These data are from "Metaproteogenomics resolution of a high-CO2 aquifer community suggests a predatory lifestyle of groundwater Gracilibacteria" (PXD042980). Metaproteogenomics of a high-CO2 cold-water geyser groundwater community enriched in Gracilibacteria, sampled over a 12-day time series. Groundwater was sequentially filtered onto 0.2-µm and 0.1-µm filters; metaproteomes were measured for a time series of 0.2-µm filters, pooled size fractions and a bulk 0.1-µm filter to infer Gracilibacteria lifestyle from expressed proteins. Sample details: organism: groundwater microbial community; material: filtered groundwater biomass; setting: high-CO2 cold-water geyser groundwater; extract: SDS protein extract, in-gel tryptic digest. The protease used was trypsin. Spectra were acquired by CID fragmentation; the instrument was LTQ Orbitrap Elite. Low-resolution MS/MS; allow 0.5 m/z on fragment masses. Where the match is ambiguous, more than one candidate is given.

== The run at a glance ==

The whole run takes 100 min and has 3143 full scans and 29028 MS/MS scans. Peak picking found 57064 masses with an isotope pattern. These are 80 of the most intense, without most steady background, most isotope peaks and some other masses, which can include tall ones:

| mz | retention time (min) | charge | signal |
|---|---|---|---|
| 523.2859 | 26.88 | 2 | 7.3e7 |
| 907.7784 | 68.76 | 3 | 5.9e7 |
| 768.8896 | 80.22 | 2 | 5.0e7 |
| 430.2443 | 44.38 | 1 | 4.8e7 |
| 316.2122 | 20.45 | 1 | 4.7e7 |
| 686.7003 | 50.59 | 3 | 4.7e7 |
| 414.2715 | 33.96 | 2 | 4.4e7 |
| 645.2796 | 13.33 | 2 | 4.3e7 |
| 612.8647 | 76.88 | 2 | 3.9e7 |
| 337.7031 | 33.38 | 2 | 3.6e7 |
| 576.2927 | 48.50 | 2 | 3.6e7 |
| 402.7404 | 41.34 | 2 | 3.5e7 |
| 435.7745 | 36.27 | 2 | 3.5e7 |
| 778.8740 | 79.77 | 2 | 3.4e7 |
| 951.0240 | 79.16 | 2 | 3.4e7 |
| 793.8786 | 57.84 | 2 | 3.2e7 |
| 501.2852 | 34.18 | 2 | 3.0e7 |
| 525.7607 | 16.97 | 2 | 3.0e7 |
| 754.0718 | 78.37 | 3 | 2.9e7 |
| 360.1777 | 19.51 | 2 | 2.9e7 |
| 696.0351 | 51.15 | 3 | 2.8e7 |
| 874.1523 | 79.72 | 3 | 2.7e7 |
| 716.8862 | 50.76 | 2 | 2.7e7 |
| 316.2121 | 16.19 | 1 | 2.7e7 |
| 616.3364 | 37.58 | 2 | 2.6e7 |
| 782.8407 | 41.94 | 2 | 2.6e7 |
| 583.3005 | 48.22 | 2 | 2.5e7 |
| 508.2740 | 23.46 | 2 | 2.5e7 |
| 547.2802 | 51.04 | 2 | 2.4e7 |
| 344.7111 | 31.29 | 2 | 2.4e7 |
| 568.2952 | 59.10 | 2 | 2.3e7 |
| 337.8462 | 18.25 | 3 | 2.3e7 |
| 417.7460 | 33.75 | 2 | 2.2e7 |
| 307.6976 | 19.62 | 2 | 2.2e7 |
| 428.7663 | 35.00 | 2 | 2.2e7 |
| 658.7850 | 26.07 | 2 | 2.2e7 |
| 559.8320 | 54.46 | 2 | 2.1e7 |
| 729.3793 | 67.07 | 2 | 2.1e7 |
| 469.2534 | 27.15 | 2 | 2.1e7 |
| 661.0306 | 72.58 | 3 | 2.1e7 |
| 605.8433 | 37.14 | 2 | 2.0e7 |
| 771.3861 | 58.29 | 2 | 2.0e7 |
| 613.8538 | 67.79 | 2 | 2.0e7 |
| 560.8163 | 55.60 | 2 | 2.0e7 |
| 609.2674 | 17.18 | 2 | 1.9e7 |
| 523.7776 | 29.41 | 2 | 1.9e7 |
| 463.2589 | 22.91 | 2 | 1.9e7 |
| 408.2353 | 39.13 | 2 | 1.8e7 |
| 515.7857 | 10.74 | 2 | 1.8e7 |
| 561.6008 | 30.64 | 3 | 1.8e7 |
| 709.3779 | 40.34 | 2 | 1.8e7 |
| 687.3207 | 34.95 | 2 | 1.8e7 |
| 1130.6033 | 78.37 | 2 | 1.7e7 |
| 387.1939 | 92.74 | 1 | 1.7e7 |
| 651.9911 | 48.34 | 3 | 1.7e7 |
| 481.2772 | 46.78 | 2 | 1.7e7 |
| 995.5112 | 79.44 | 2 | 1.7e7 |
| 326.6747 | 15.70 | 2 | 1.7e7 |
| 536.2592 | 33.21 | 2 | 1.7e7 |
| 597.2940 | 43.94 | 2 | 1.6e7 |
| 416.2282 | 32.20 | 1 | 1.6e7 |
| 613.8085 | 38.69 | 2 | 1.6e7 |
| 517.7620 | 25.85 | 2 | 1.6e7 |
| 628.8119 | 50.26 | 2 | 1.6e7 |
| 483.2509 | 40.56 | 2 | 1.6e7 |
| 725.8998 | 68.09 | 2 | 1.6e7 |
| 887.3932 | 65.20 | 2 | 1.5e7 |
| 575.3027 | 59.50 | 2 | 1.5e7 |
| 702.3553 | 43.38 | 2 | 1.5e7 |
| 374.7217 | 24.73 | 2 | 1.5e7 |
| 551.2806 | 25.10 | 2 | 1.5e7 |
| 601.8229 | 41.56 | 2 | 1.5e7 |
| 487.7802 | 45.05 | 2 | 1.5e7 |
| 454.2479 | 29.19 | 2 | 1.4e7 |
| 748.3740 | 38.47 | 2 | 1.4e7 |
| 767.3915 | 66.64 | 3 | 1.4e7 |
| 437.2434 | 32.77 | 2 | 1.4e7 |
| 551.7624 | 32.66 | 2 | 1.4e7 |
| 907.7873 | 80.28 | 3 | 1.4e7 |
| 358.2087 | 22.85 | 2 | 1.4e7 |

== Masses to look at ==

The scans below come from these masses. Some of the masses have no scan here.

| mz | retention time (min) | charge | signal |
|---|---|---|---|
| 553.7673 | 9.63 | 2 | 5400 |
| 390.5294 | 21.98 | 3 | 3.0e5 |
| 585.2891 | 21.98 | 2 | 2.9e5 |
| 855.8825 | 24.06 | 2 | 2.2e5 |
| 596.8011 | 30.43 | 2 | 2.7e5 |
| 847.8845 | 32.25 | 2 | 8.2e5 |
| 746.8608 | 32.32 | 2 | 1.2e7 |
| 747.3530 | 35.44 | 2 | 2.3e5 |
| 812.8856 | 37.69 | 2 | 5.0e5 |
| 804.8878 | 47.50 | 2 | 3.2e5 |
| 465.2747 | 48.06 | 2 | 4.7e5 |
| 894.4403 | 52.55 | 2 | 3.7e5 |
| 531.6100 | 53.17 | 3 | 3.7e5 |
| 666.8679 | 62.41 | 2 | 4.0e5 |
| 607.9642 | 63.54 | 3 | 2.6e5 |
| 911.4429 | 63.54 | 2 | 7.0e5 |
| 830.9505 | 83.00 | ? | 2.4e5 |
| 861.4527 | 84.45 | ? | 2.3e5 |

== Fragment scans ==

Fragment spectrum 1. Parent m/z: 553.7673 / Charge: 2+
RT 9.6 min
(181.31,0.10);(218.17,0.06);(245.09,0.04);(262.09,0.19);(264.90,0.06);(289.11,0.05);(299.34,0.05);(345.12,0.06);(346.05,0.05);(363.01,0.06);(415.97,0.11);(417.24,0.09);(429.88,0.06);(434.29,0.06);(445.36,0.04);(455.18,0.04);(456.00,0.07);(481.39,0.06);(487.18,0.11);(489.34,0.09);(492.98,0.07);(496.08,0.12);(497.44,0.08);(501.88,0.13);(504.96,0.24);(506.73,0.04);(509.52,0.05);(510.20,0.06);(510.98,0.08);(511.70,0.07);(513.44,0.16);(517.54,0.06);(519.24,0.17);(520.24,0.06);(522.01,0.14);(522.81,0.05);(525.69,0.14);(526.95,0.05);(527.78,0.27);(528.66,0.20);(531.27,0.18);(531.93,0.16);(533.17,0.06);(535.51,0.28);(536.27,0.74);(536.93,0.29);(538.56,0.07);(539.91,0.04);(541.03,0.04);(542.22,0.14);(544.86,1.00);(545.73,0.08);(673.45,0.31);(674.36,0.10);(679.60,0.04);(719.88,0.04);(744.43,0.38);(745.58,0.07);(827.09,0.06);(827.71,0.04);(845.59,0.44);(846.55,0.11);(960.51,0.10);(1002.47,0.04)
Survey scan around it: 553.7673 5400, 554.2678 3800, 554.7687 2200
Likeliest peptide: NM[Oxidation]TAQQQAAK
Est. probability: 98%
Identified fragments: 544.86 precursor-18^2, 845.59 y8, 744.43 y7, 673.45 y6, 262.09 b2, 846.55 y8 isotope, 960.51 b9, 674.36 y6 isotope, 417.24 b4-17 or y4, 745.58 y7 isotope, 434.29 b4, 345.12 b3-18, 218.17 y2, 289.11 y3, 245.09 b2-17

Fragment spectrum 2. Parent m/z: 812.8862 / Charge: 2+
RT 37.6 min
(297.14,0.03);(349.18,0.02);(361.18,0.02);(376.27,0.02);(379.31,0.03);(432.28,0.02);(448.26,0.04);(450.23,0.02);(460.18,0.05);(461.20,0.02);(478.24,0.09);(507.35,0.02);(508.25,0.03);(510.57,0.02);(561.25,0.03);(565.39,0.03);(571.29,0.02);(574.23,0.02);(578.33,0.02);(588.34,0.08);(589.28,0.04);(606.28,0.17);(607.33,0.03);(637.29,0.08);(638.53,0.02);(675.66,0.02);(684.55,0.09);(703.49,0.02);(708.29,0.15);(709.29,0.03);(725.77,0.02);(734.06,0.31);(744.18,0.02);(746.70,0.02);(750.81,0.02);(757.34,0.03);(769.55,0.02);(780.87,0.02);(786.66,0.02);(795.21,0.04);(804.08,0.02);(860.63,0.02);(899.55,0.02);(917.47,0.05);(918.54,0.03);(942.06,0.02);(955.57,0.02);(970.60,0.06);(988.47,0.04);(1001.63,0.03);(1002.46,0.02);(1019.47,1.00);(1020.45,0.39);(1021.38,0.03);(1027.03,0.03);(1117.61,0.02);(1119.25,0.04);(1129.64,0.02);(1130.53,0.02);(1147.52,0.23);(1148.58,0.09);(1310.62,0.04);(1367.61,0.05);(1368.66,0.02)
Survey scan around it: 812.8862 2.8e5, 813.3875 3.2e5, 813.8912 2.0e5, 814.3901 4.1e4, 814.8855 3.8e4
Likeliest peptide: SAVGYQPTLAEEM[Oxidation]GR
Est. probability: 99%
Identified fragments: 1019.47 y9, 1020.45 y9 isotope, 734.06 y13^2, 1147.52 y10, 606.28 b6, 708.29 y6, 478.24 b5, 684.55 y12^2, 1148.58 y10 isotope, 588.34 b6-18, 637.29 y5, 970.60 b10-18, 917.47 b9, 460.18 b5-18, 1367.61 y12, 1310.62 y11, 988.47 b10, 709.29 y6 isotope, 508.25 y4, 607.33 b6 isotope, 379.31 y3, 297.14 b4-18, 918.54 b9 isotope, 1130.53 y10-17, 361.18 y3-18, 1368.66 y12 isotope, 450.23 a5, 1117.61 b11

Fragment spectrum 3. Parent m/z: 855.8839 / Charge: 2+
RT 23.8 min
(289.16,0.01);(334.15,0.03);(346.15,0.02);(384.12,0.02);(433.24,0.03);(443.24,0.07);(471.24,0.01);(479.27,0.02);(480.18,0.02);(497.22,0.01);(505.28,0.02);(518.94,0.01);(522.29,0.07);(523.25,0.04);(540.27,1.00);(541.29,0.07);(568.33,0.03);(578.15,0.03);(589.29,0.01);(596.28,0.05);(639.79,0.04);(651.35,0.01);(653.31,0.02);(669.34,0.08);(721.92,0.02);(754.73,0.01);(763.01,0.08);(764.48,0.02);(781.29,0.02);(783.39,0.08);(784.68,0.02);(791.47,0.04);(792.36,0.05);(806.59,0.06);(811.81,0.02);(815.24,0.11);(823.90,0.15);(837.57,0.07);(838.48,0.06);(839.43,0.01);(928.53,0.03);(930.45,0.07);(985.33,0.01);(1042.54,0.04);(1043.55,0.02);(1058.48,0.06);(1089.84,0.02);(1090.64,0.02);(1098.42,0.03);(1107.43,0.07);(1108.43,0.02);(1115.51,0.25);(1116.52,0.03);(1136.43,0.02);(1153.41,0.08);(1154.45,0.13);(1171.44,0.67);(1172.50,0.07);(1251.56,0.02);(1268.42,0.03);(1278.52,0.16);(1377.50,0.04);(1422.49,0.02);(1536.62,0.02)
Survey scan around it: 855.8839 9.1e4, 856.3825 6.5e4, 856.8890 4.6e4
Likeliest peptide: VSM[Oxidation]VYGQM[Oxidation]NEPPGNR
Est. probability: 99%
Identified fragments: 540.27 y5, 1171.44 b10, 1115.51 y10, 1278.52 y11, 1154.45 b10-17, 1153.41 b10-18, 763.01 y13^2, 669.34 y6, 783.39 y7, 930.45 y8, 1172.50 b10 isotope, 522.29 y5-18, 443.24 y4, 541.29 y5 isotope, 806.59 y14^2, 1058.48 y9, 596.28 b5, 1042.54 b9, 639.79 y11^2, 1377.50 y12, 928.53 b8, 433.24 b4, 1098.42 y10-17, 568.33 a5, 1116.52 y10 isotope, 578.15 b5-18, 334.15 b3, 1268.42 b11, 781.29 b7, 1251.56 b11-17, 764.48 b7-17, 1422.49 b13, 1536.62 b14, 653.31 b6, 1043.55 b9 isotope, 346.15 y3, 289.16 y2

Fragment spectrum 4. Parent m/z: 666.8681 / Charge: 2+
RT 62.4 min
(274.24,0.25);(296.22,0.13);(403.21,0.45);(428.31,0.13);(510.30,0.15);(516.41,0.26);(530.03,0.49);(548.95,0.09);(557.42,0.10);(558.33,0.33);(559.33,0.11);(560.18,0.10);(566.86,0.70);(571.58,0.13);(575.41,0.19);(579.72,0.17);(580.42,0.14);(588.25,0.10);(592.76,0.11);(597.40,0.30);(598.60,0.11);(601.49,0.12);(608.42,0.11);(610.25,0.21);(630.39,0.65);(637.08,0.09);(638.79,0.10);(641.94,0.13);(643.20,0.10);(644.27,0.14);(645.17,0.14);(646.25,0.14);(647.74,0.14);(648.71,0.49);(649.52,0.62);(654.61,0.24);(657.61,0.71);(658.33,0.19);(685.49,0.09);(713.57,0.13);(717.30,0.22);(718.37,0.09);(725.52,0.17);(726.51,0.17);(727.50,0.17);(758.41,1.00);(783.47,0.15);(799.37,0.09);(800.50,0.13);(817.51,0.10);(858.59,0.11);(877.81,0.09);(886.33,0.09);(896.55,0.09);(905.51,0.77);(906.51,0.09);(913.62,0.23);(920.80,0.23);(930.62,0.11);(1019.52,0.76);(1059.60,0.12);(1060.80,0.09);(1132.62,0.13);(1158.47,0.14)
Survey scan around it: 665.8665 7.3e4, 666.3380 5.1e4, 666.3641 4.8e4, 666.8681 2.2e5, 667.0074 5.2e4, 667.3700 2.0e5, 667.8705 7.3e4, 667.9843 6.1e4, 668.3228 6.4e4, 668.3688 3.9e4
Likeliest peptide: LSLNFQNIEVR
Est. probability: 99%
Identified fragments: 758.41 y6, 905.51 y7, 1019.52 y8, 657.61 precursor-18^2, 566.86 y9^2, 630.39 y5, 403.21 y3, 516.41 y4, 274.24 y2, 575.41 b5, 510.30 y8^2, 800.50 b7-17, 296.22 b3-18, 1132.62 y9, 428.31 b4, 1059.60 b9, 930.62 b8, 557.42 b5-18, 817.51 b7, 685.49 b6-18, 906.51 y7 isotope, 1060.80 b9 isotope, 799.37 b7-18

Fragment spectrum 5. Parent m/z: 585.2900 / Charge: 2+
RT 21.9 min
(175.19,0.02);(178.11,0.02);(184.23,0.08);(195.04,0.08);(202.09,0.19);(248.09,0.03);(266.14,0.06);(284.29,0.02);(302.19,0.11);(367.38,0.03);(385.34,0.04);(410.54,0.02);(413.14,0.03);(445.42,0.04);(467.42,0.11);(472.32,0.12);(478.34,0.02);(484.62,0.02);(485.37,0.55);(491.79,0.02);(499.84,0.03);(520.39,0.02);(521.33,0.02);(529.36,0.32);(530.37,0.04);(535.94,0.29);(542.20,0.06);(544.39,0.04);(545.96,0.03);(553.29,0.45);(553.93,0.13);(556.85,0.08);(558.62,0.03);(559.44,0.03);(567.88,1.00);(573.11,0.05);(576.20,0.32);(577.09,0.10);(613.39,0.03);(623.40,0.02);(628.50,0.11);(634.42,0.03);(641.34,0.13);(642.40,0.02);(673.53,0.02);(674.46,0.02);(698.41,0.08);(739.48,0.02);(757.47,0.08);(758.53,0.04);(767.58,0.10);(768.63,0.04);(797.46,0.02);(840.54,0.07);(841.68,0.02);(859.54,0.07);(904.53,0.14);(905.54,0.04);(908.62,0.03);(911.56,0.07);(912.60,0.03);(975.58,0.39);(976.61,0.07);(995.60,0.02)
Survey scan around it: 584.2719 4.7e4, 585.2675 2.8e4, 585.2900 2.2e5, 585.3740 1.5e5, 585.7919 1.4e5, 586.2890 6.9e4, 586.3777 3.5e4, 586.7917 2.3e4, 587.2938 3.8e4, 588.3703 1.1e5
Likeliest peptide: GHAM[Oxidation]EVGPLSR
Est. probability: 99%
Identified fragments: 975.58 y9, 529.36 y5, 576.20 precursor-18^2, 904.53 y8, 641.34 b6, 472.32 y4, 628.50 y6, 757.47 y7, 698.41 b7, 556.85 y10^2, 195.04 b2, 976.61 y9 isotope, 542.20 b5, 266.14 b3, 530.37 y5 isotope, 905.54 y8 isotope, 758.53 y7 isotope, 248.09 b3-18, 413.14 b4, 908.62 b9, 175.19 y1, 642.40 b6 isotope, 623.40 b6-18, 739.48 y7-18, 995.60 b10

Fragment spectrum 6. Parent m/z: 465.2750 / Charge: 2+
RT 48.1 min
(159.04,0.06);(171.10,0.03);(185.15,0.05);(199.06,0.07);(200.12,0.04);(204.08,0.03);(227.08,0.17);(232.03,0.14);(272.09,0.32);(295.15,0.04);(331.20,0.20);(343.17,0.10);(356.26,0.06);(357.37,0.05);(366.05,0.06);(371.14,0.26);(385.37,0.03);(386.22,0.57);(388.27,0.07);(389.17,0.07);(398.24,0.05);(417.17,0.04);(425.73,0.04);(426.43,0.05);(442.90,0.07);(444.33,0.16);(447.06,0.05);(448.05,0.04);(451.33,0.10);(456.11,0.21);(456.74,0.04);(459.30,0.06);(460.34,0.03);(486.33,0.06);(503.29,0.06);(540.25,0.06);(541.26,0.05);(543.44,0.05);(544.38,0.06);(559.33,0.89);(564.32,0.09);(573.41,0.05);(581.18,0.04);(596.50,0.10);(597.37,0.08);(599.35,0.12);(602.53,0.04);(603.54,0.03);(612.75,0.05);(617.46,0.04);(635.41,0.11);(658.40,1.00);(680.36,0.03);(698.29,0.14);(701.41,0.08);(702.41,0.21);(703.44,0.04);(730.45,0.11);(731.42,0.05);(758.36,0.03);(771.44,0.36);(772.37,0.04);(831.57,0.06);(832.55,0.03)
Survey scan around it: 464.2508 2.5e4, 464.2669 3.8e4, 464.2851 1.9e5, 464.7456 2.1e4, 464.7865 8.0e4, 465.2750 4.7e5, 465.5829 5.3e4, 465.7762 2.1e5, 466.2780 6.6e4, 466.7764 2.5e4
Likeliest peptide: SAIVDIVGR
Est. probability: 99%
Identified fragments: 658.40 y6, 559.33 y5, 386.22 y7^2, 771.44 y7, 272.09 b3, 371.14 b4, 456.11 precursor-18^2, 331.20 y3, 444.33 y4, 232.03 y2, 698.29 b7, 599.35 b6, 343.17 a4, 486.33 b5, 159.04 b2, 772.37 y7 isotope, 680.36 b7-18

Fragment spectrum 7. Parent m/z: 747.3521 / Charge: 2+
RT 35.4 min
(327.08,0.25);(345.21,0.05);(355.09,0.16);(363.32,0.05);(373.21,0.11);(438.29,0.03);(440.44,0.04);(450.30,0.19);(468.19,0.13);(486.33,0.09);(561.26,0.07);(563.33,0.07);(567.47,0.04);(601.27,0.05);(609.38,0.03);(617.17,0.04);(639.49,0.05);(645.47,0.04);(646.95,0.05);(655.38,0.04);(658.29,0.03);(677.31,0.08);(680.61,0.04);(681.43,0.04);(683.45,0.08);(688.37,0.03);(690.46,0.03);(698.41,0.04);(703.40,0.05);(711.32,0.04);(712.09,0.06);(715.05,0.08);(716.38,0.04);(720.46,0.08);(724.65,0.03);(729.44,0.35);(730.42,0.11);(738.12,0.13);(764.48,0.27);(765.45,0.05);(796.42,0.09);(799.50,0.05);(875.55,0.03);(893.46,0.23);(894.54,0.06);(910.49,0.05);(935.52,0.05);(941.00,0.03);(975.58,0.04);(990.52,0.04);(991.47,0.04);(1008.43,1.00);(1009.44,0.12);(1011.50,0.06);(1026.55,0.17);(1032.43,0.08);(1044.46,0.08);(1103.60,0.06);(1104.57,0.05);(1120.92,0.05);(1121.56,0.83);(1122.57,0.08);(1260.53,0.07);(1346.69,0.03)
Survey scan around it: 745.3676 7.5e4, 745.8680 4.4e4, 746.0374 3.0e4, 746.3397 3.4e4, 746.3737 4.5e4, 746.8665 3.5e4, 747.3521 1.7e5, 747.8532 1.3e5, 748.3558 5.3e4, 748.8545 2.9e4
Likeliest peptide: ESGVIN[Deamidated]ESNLSESK
Est. probability: 99%
Identified fragments: 1008.43 y9, 1121.56 y10, 764.48 y7, 893.46 y8, 450.30 y4, 1026.55 b10-18, 355.09 b4-18, 468.19 b5-18, 738.12 precursor-18^2, 1009.44 y9 isotope, 373.21 b4, 486.33 b5, 1044.46 b10, 677.31 y6, 1122.57 y10 isotope, 563.33 y5, 561.26 y10^2, 894.54 y8 isotope, 765.45 y7 isotope, 639.49 y12^2, 601.27 b6, 363.32 y3, 991.47 y9-17, 990.52 y9-18, 875.55 y8-18, 1346.69 y13-18

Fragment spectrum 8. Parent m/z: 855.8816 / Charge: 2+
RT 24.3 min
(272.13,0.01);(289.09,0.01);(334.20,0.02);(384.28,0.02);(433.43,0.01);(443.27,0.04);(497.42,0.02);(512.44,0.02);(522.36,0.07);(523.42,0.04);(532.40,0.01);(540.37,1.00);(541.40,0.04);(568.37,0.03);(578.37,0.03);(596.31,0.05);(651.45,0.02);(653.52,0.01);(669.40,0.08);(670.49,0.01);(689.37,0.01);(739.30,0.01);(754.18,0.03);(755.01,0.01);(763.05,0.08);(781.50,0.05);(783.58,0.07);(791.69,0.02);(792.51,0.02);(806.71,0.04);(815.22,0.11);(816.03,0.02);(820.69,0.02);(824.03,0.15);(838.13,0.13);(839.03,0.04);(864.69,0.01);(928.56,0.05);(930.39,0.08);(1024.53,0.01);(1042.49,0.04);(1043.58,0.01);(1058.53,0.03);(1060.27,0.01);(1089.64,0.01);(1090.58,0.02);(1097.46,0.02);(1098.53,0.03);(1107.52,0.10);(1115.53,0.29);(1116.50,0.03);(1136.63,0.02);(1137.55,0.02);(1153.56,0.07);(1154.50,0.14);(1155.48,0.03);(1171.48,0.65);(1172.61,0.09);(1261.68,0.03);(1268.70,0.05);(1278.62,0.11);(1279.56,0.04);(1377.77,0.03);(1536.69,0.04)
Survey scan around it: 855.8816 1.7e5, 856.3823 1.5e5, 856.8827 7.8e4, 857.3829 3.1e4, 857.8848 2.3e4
Same precursor as scan 3. The peaks in common include scan 3's y6, y7, y8, y9, y10, y11, y12 and y13^2.
Likeliest peptide: VSM[Oxidation]VYGQM[Oxidation]NEPPGNR
Est. probability: 99%
Identified fragments: 540.37 y5, 1171.48 b10, 1115.53 y10, 1154.50 b10-17, 1278.62 y11, 1172.61 b10 isotope, 930.39 y8, 763.05 y13^2, 669.40 y6, 1153.56 b10-18, 522.36 y5-18, 783.58 y7, 596.31 b5, 1268.70 b11, 928.56 b8, 781.50 b7, 1042.49 b9, 1279.56 y11 isotope, 1536.69 b14, 443.27 y4, 541.40 y5 isotope, 1098.53 y10-17, 1116.50 y10 isotope, 1261.68 y11-17, 568.37 a5, 1058.53 y9, 1377.77 y12, 1155.48 b10-17 isotope, 578.37 b5-18, 334.20 b3, 670.49 y6 isotope, 1043.58 b9 isotope, 1024.53 b9-18

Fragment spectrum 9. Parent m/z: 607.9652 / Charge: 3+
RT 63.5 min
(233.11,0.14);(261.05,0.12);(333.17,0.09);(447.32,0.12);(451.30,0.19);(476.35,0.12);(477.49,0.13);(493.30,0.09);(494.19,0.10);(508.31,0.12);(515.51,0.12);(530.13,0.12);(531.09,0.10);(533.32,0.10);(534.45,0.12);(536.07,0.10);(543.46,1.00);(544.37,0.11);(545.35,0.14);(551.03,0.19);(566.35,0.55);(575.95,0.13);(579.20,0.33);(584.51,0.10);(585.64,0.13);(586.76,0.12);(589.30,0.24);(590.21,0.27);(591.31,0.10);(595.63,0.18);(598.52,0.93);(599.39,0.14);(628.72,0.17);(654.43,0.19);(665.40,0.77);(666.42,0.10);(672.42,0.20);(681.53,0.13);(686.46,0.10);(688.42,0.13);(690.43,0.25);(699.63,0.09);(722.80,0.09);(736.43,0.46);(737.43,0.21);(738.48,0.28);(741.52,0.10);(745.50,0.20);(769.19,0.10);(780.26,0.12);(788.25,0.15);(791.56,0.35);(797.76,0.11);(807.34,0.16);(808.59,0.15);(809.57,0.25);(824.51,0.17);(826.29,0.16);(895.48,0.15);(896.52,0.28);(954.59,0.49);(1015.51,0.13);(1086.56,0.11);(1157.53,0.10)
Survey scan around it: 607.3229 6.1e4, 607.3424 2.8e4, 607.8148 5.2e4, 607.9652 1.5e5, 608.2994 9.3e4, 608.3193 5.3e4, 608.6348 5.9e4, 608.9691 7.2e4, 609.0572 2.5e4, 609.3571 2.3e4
Likeliest peptide: GFQNPDEVGAAAVDYLR
Est. probability: 99%
Identified fragments: 543.46 b11^2, 665.40 y5, 566.35 y4, 736.43 y6, 579.20 b12^2, 809.57 y15^2, 737.43 y6 isotope, 745.50 y14^2, 451.30 y3, 824.51 b16^2, 807.34 y7, 788.25 b7, 688.42 y13^2, 1015.51 b10, 447.32 b4, 508.31 b10^2, 1086.56 b11, 1157.53 b12, 666.42 y5 isotope, 686.46 b14^2, 333.17 b3

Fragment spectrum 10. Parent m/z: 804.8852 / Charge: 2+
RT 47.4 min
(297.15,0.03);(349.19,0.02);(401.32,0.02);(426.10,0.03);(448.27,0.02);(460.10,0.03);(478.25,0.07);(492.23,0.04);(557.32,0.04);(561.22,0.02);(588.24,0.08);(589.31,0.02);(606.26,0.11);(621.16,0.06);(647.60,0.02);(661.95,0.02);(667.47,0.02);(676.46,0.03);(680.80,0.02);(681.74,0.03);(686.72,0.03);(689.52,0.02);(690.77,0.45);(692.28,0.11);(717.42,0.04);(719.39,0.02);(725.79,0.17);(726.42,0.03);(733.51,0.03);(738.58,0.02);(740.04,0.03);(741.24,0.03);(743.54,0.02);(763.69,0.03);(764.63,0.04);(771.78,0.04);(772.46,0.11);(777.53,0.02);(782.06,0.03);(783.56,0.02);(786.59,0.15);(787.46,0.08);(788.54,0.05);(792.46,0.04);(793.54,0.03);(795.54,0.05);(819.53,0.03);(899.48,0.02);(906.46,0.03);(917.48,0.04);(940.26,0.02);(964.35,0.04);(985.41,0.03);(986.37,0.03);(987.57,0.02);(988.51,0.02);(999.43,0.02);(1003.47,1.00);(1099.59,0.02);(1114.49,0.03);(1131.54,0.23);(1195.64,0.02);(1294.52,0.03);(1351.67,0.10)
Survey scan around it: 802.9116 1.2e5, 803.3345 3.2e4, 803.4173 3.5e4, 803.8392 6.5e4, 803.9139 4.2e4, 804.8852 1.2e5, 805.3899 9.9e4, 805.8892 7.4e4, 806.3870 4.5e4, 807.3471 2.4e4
Against scan 2, the neutral mass is about 16.00 Da lighter. Shared peaks include scan 2's b5, b6, b9 and b10. Moved by the same mass: scan 2's y4 to 492.23, y5 to 621.16, y6 to 692.28, y9 to 1003.47, y10 to 1131.54.
Likeliest peptide: SAVGYQPTLAEEMGR
Est. probability: 99%
Identified fragments: 1003.47 y9, 1131.54 y10, 725.79 y13^2, 692.28 y6, 606.26 b6, 1351.67 y12, 588.24 b6-18, 478.25 b5, 621.16 y5, 917.48 b9, 492.23 y4, 906.46 y8, 985.41 y9-18, 1294.52 y11, 297.15 b4-18, 676.46 y12^2, 1114.49 y10-17, 988.51 b10, 899.48 b9-18, 1099.59 b11-18

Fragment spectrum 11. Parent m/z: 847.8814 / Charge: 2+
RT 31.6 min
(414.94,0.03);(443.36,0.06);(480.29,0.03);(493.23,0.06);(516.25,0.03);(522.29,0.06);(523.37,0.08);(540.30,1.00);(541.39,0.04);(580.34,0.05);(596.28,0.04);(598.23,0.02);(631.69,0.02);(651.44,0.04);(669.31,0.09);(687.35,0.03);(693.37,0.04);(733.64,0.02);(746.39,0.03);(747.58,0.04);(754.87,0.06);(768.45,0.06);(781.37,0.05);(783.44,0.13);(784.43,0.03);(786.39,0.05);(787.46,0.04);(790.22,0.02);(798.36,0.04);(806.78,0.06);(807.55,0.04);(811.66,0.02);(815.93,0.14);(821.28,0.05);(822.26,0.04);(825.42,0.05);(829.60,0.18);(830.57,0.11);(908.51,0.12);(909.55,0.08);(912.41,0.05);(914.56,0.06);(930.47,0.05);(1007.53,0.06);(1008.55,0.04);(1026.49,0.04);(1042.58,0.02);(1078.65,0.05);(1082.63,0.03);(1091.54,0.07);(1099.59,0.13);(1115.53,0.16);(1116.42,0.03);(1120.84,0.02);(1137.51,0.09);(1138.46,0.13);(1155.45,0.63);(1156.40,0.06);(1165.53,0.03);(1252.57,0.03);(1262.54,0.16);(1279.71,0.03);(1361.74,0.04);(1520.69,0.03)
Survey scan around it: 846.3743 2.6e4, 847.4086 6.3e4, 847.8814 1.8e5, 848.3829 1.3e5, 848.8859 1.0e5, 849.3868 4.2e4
Relative to scan 8, the neutral mass is about 16.00 Da lighter. Recurring here: that scan's b5, b7, y4, y5, y6 and y7. Shifted by that mass: that scan's b8 to 912.41, b9 to 1026.49, b10 to 1155.45, b11 to 1252.57, b14 to 1520.69.
Likeliest peptide: VSM[Oxidation]VYGQMNEPPGNR
Est. probability: 99%
Identified fragments: 540.30 y5, 1155.45 b10, 1262.54 y11, 1138.46 b10-17, 783.44 y7, 1099.59 y10, 669.31 y6, 1137.51 b10-18, 523.37 y5-17, 1156.40 b10 isotope, 914.56 y8, 443.36 y4, 754.87 y13^2, 912.41 b8, 781.37 b7, 798.36 y14^2, 596.28 b5, 541.39 y5 isotope, 1026.49 b9, 1361.74 y12, 651.44 y6-18, 1252.57 b11, 1520.69 b14, 784.43 y7 isotope, 1042.58 y9

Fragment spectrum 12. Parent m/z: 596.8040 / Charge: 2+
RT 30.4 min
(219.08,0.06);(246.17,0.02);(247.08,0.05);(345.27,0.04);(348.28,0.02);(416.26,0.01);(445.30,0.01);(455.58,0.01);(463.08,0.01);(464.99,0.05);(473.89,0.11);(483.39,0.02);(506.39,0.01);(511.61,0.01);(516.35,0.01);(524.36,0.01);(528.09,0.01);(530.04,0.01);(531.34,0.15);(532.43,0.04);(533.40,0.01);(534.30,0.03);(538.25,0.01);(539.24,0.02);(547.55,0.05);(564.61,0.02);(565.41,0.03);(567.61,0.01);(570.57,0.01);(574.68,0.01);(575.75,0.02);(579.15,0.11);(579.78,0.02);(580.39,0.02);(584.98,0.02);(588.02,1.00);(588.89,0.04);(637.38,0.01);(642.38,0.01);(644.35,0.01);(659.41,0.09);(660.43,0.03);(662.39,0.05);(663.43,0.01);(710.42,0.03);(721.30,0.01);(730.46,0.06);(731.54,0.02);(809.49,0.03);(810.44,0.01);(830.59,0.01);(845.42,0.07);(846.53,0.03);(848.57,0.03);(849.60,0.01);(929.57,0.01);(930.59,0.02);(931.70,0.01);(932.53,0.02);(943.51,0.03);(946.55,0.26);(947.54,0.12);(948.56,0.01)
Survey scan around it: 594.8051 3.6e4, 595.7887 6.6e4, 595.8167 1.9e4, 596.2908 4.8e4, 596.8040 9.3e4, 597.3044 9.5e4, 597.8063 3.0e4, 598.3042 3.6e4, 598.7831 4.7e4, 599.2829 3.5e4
Likeliest peptide: VFTDAQGEVAR
Est. probability: 99%
Identified fragments: 588.02 precursor-18^2, 946.55 y9, 531.34 y5, 947.54 b9, 473.89 y9^2, 659.41 y6, 845.42 y8, 730.46 y7, 547.55 y10^2, 662.39 b6, 247.08 b2, 532.43 y5 isotope, 345.27 y3, 846.53 y8 isotope, 534.30 b5, 848.57 b8, 660.43 y6 isotope, 731.54 y7 isotope, 348.28 b3, 246.17 y2, 663.43 b6 isotope, 948.56 b9 isotope, 849.60 b8 isotope

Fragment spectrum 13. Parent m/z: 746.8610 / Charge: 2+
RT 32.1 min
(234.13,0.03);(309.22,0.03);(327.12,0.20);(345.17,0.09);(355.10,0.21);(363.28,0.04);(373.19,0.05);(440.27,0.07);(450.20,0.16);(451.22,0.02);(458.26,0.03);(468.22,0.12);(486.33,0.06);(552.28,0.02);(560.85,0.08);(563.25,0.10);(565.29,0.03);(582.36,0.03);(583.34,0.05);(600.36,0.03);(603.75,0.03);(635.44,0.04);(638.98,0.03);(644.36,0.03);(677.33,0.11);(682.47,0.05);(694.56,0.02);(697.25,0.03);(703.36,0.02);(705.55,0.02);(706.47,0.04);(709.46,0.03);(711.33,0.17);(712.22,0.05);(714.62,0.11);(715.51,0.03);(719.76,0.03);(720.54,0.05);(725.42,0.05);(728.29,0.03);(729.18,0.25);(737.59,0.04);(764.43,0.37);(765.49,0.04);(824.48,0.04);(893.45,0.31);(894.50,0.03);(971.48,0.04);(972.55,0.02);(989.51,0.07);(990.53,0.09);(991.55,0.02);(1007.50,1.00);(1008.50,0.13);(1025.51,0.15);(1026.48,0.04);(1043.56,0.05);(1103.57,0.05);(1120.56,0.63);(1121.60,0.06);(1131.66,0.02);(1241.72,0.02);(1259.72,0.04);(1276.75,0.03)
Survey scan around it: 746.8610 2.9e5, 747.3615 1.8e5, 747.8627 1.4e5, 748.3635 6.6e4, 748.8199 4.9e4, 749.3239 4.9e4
Against scan 7, the neutral mass is about 0.98 Da lighter. The peaks in common include that scan's b5, y3, y4, y5, y6, y7, y8 and y10^2.
Likeliest peptide: ESGVINESNLSESK
Est. probability: 99%
Identified fragments: 1007.50 y9, 1120.56 y10, 764.43 y7, 893.45 y8, 729.18 b7, 355.10 b4-18, 711.33 b7-18, 450.20 y4, 1025.51 b10-18, 1008.50 y9 isotope, 468.22 b5-18, 677.33 y6, 563.25 y5, 990.53 y9-17, 345.17 a4 or y3-18, 560.85 y10^2, 989.51 y9-18, 486.33 b5, 1121.60 y10 isotope, 1103.57 y10-17, 712.22 b7-18 isotope, 682.47 y13^2, 1043.56 b10, 583.34 b6-17, 373.19 b4, 363.28 y3, 765.49 y7 isotope, 894.50 y8 isotope, 582.36 b6-18, 600.36 b6, 1276.75 y12, 234.13 y2, 458.26 a5, 638.98 y12^2, 991.55 y9-17 isotope, 451.22 y4 isotope

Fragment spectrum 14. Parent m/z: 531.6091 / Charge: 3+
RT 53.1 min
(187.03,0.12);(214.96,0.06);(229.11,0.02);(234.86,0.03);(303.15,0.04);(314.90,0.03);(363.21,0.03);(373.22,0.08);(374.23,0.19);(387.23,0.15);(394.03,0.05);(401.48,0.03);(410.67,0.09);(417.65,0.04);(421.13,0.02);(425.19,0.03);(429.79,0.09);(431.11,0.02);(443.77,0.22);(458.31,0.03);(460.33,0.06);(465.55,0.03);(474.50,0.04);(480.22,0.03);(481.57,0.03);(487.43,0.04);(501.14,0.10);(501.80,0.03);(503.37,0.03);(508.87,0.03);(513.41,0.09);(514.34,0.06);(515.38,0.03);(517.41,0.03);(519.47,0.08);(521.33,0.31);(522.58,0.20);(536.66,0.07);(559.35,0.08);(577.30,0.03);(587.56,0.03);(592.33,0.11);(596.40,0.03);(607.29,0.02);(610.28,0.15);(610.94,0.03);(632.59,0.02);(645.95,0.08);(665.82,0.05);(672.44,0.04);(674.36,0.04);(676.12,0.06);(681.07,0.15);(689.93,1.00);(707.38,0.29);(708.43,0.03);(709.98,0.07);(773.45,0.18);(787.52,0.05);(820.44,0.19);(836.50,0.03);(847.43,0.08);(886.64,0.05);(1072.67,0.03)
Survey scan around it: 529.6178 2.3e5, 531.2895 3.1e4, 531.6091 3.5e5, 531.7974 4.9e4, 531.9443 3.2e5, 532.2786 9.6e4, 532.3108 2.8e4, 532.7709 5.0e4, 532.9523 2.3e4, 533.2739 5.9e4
Likeliest peptide: DVPHQPVINAFAER
Est. probability: 99%
Identified fragments: 689.93 y12^2, 707.38 y6, 443.77 b8^2, 522.58 y4, 820.44 y7, 773.45 b7, 610.28 b11^2, 681.07 y12-18^2, 387.23 b7^2, 187.03 a2, 501.14 b9^2, 410.67 y7^2, 559.35 b5-18, 709.98 b13^2, 886.64 b8, 674.36 b6, 577.30 b5, 708.43 y6 isotope, 508.87 y9^2

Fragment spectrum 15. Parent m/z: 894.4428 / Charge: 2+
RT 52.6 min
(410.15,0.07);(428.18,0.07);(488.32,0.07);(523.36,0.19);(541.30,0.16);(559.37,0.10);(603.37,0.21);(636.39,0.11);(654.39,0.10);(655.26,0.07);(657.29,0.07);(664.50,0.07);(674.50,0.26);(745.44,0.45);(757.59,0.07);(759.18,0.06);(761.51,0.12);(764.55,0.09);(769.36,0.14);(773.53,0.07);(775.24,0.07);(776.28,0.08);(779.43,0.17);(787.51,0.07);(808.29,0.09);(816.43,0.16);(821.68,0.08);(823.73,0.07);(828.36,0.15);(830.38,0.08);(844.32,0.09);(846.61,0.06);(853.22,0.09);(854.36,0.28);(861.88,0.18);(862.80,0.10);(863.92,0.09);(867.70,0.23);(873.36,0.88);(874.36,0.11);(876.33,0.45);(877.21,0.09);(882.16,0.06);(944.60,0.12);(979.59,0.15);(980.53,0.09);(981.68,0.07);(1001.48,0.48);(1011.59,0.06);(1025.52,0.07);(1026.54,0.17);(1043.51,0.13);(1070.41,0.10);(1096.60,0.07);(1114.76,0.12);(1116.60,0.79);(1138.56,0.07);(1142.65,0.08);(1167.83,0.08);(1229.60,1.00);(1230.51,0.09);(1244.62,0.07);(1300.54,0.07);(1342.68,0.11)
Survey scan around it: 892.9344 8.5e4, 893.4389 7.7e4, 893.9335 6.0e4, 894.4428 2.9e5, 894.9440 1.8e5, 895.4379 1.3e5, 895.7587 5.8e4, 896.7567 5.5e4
Likeliest peptide: ENTTIIDGAGAAADIEAR
Est. probability: 99%
Identified fragments: 1229.60 y13, 873.36 y9, 1116.60 y12, 1001.48 y11, 745.44 y7, 674.50 y6, 603.37 y5, 1026.54 b11-17, 816.43 y8, 541.30 b5-18, 769.36 b7-18, 1043.51 b11, 944.60 y10, 1114.76 b12, 874.36 y9 isotope, 1342.68 y14, 559.37 b5, 654.39 b6-18, 844.32 b8, 1230.51 y13 isotope, 428.18 b4-18, 1096.60 b12-18, 488.32 y4, 787.51 b7, 1300.54 b14, 657.29 y6-17, 1025.52 b11-18

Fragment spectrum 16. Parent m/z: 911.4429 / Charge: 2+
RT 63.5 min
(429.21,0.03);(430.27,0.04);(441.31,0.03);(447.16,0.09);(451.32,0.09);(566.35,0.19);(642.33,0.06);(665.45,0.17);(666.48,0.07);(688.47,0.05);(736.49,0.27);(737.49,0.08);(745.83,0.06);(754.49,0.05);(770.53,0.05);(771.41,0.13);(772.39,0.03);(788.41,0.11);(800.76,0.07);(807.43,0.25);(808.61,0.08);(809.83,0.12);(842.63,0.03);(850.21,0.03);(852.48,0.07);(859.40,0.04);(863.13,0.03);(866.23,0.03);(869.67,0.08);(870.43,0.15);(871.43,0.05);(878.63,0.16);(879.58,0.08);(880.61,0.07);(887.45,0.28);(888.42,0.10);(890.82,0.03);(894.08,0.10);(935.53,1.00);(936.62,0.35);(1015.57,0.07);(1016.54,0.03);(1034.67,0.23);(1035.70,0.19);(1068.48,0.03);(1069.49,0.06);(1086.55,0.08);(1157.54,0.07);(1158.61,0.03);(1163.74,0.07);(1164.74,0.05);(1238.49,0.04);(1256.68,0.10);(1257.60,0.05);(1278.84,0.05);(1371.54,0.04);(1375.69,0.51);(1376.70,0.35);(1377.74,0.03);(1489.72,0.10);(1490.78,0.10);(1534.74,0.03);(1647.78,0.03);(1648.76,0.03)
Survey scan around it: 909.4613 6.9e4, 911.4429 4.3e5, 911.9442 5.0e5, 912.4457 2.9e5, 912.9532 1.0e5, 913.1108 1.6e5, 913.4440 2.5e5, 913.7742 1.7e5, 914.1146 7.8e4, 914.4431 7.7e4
The same neutral mass as scan 9, at another charge and at about the same time. Shared peaks include that scan's b12, y3, y4, y5, y6, y7, y13^2 and y15^2.
Likeliest peptide: GFQNPDEVGAAAVDYLR
Est. probability: 99%
Identified fragments: 935.53 y9, 1375.69 y13, 1376.70 y13 isotope, 936.62 y9 isotope, 887.45 b8, 736.49 y6, 807.43 y7, 1034.67 y10, 1035.70 y10 isotope, 566.35 y4, 665.45 y5, 878.63 y8, 870.43 b8-17, 771.41 b7-17, 809.83 y15^2, 788.41 b7, 888.42 b8 isotope, 1490.78 y14 isotope, 1489.72 y14, 1256.68 b13, 447.16 b4, 451.32 y3, 879.58 y8 isotope, 1086.55 b11, 737.49 y6 isotope, 808.61 y7 isotope, 1157.54 b12, 1015.57 b10, 1163.74 y11, 666.48 y5 isotope, 642.33 b6-17, 1069.49 b11-17, 871.43 b8-17 isotope, 1164.74 y11 isotope, 688.47 y13^2, 1257.60 b13 isotope, 1371.54 b14, 430.27 b4-17, 859.40 a8, 1647.78 b16, 1158.61 b12 isotope, 1068.48 b11-18, 429.21 b4-18, 1648.76 b16 isotope, 1534.74 b15, 772.39 b7-17 isotope

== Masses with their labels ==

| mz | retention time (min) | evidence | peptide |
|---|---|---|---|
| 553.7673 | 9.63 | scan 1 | NM[Oxidation]TAQQQAAK |
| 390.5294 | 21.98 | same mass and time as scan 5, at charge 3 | GHAM[Oxidation]EVGPLSR |
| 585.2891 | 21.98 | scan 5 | GHAM[Oxidation]EVGPLSR |
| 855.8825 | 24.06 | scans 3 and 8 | VSM[Oxidation]VYGQM[Oxidation]NEPPGNR |
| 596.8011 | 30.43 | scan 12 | VFTDAQGEVAR |
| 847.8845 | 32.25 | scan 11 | VSM[Oxidation]VYGQMNEPPGNR |
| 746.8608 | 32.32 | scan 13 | ESGVINESNLSESK |
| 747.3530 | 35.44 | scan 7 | ESGVIN[Deamidated]ESNLSESK |
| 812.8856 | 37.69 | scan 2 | SAVGYQPTLAEEM[Oxidation]GR |
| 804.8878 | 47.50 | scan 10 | SAVGYQPTLAEEMGR |
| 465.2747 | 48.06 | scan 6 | SAIVDIVGR |
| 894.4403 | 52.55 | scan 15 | ENTTIIDGAGAAADIEAR |
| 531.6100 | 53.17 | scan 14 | DVPHQPVINAFAER |
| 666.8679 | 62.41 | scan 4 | LSLNFQNIEVR |
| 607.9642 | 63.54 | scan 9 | GFQNPDEVGAAAVDYLR |
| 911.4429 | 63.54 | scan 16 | GFQNPDEVGAAAVDYLR |
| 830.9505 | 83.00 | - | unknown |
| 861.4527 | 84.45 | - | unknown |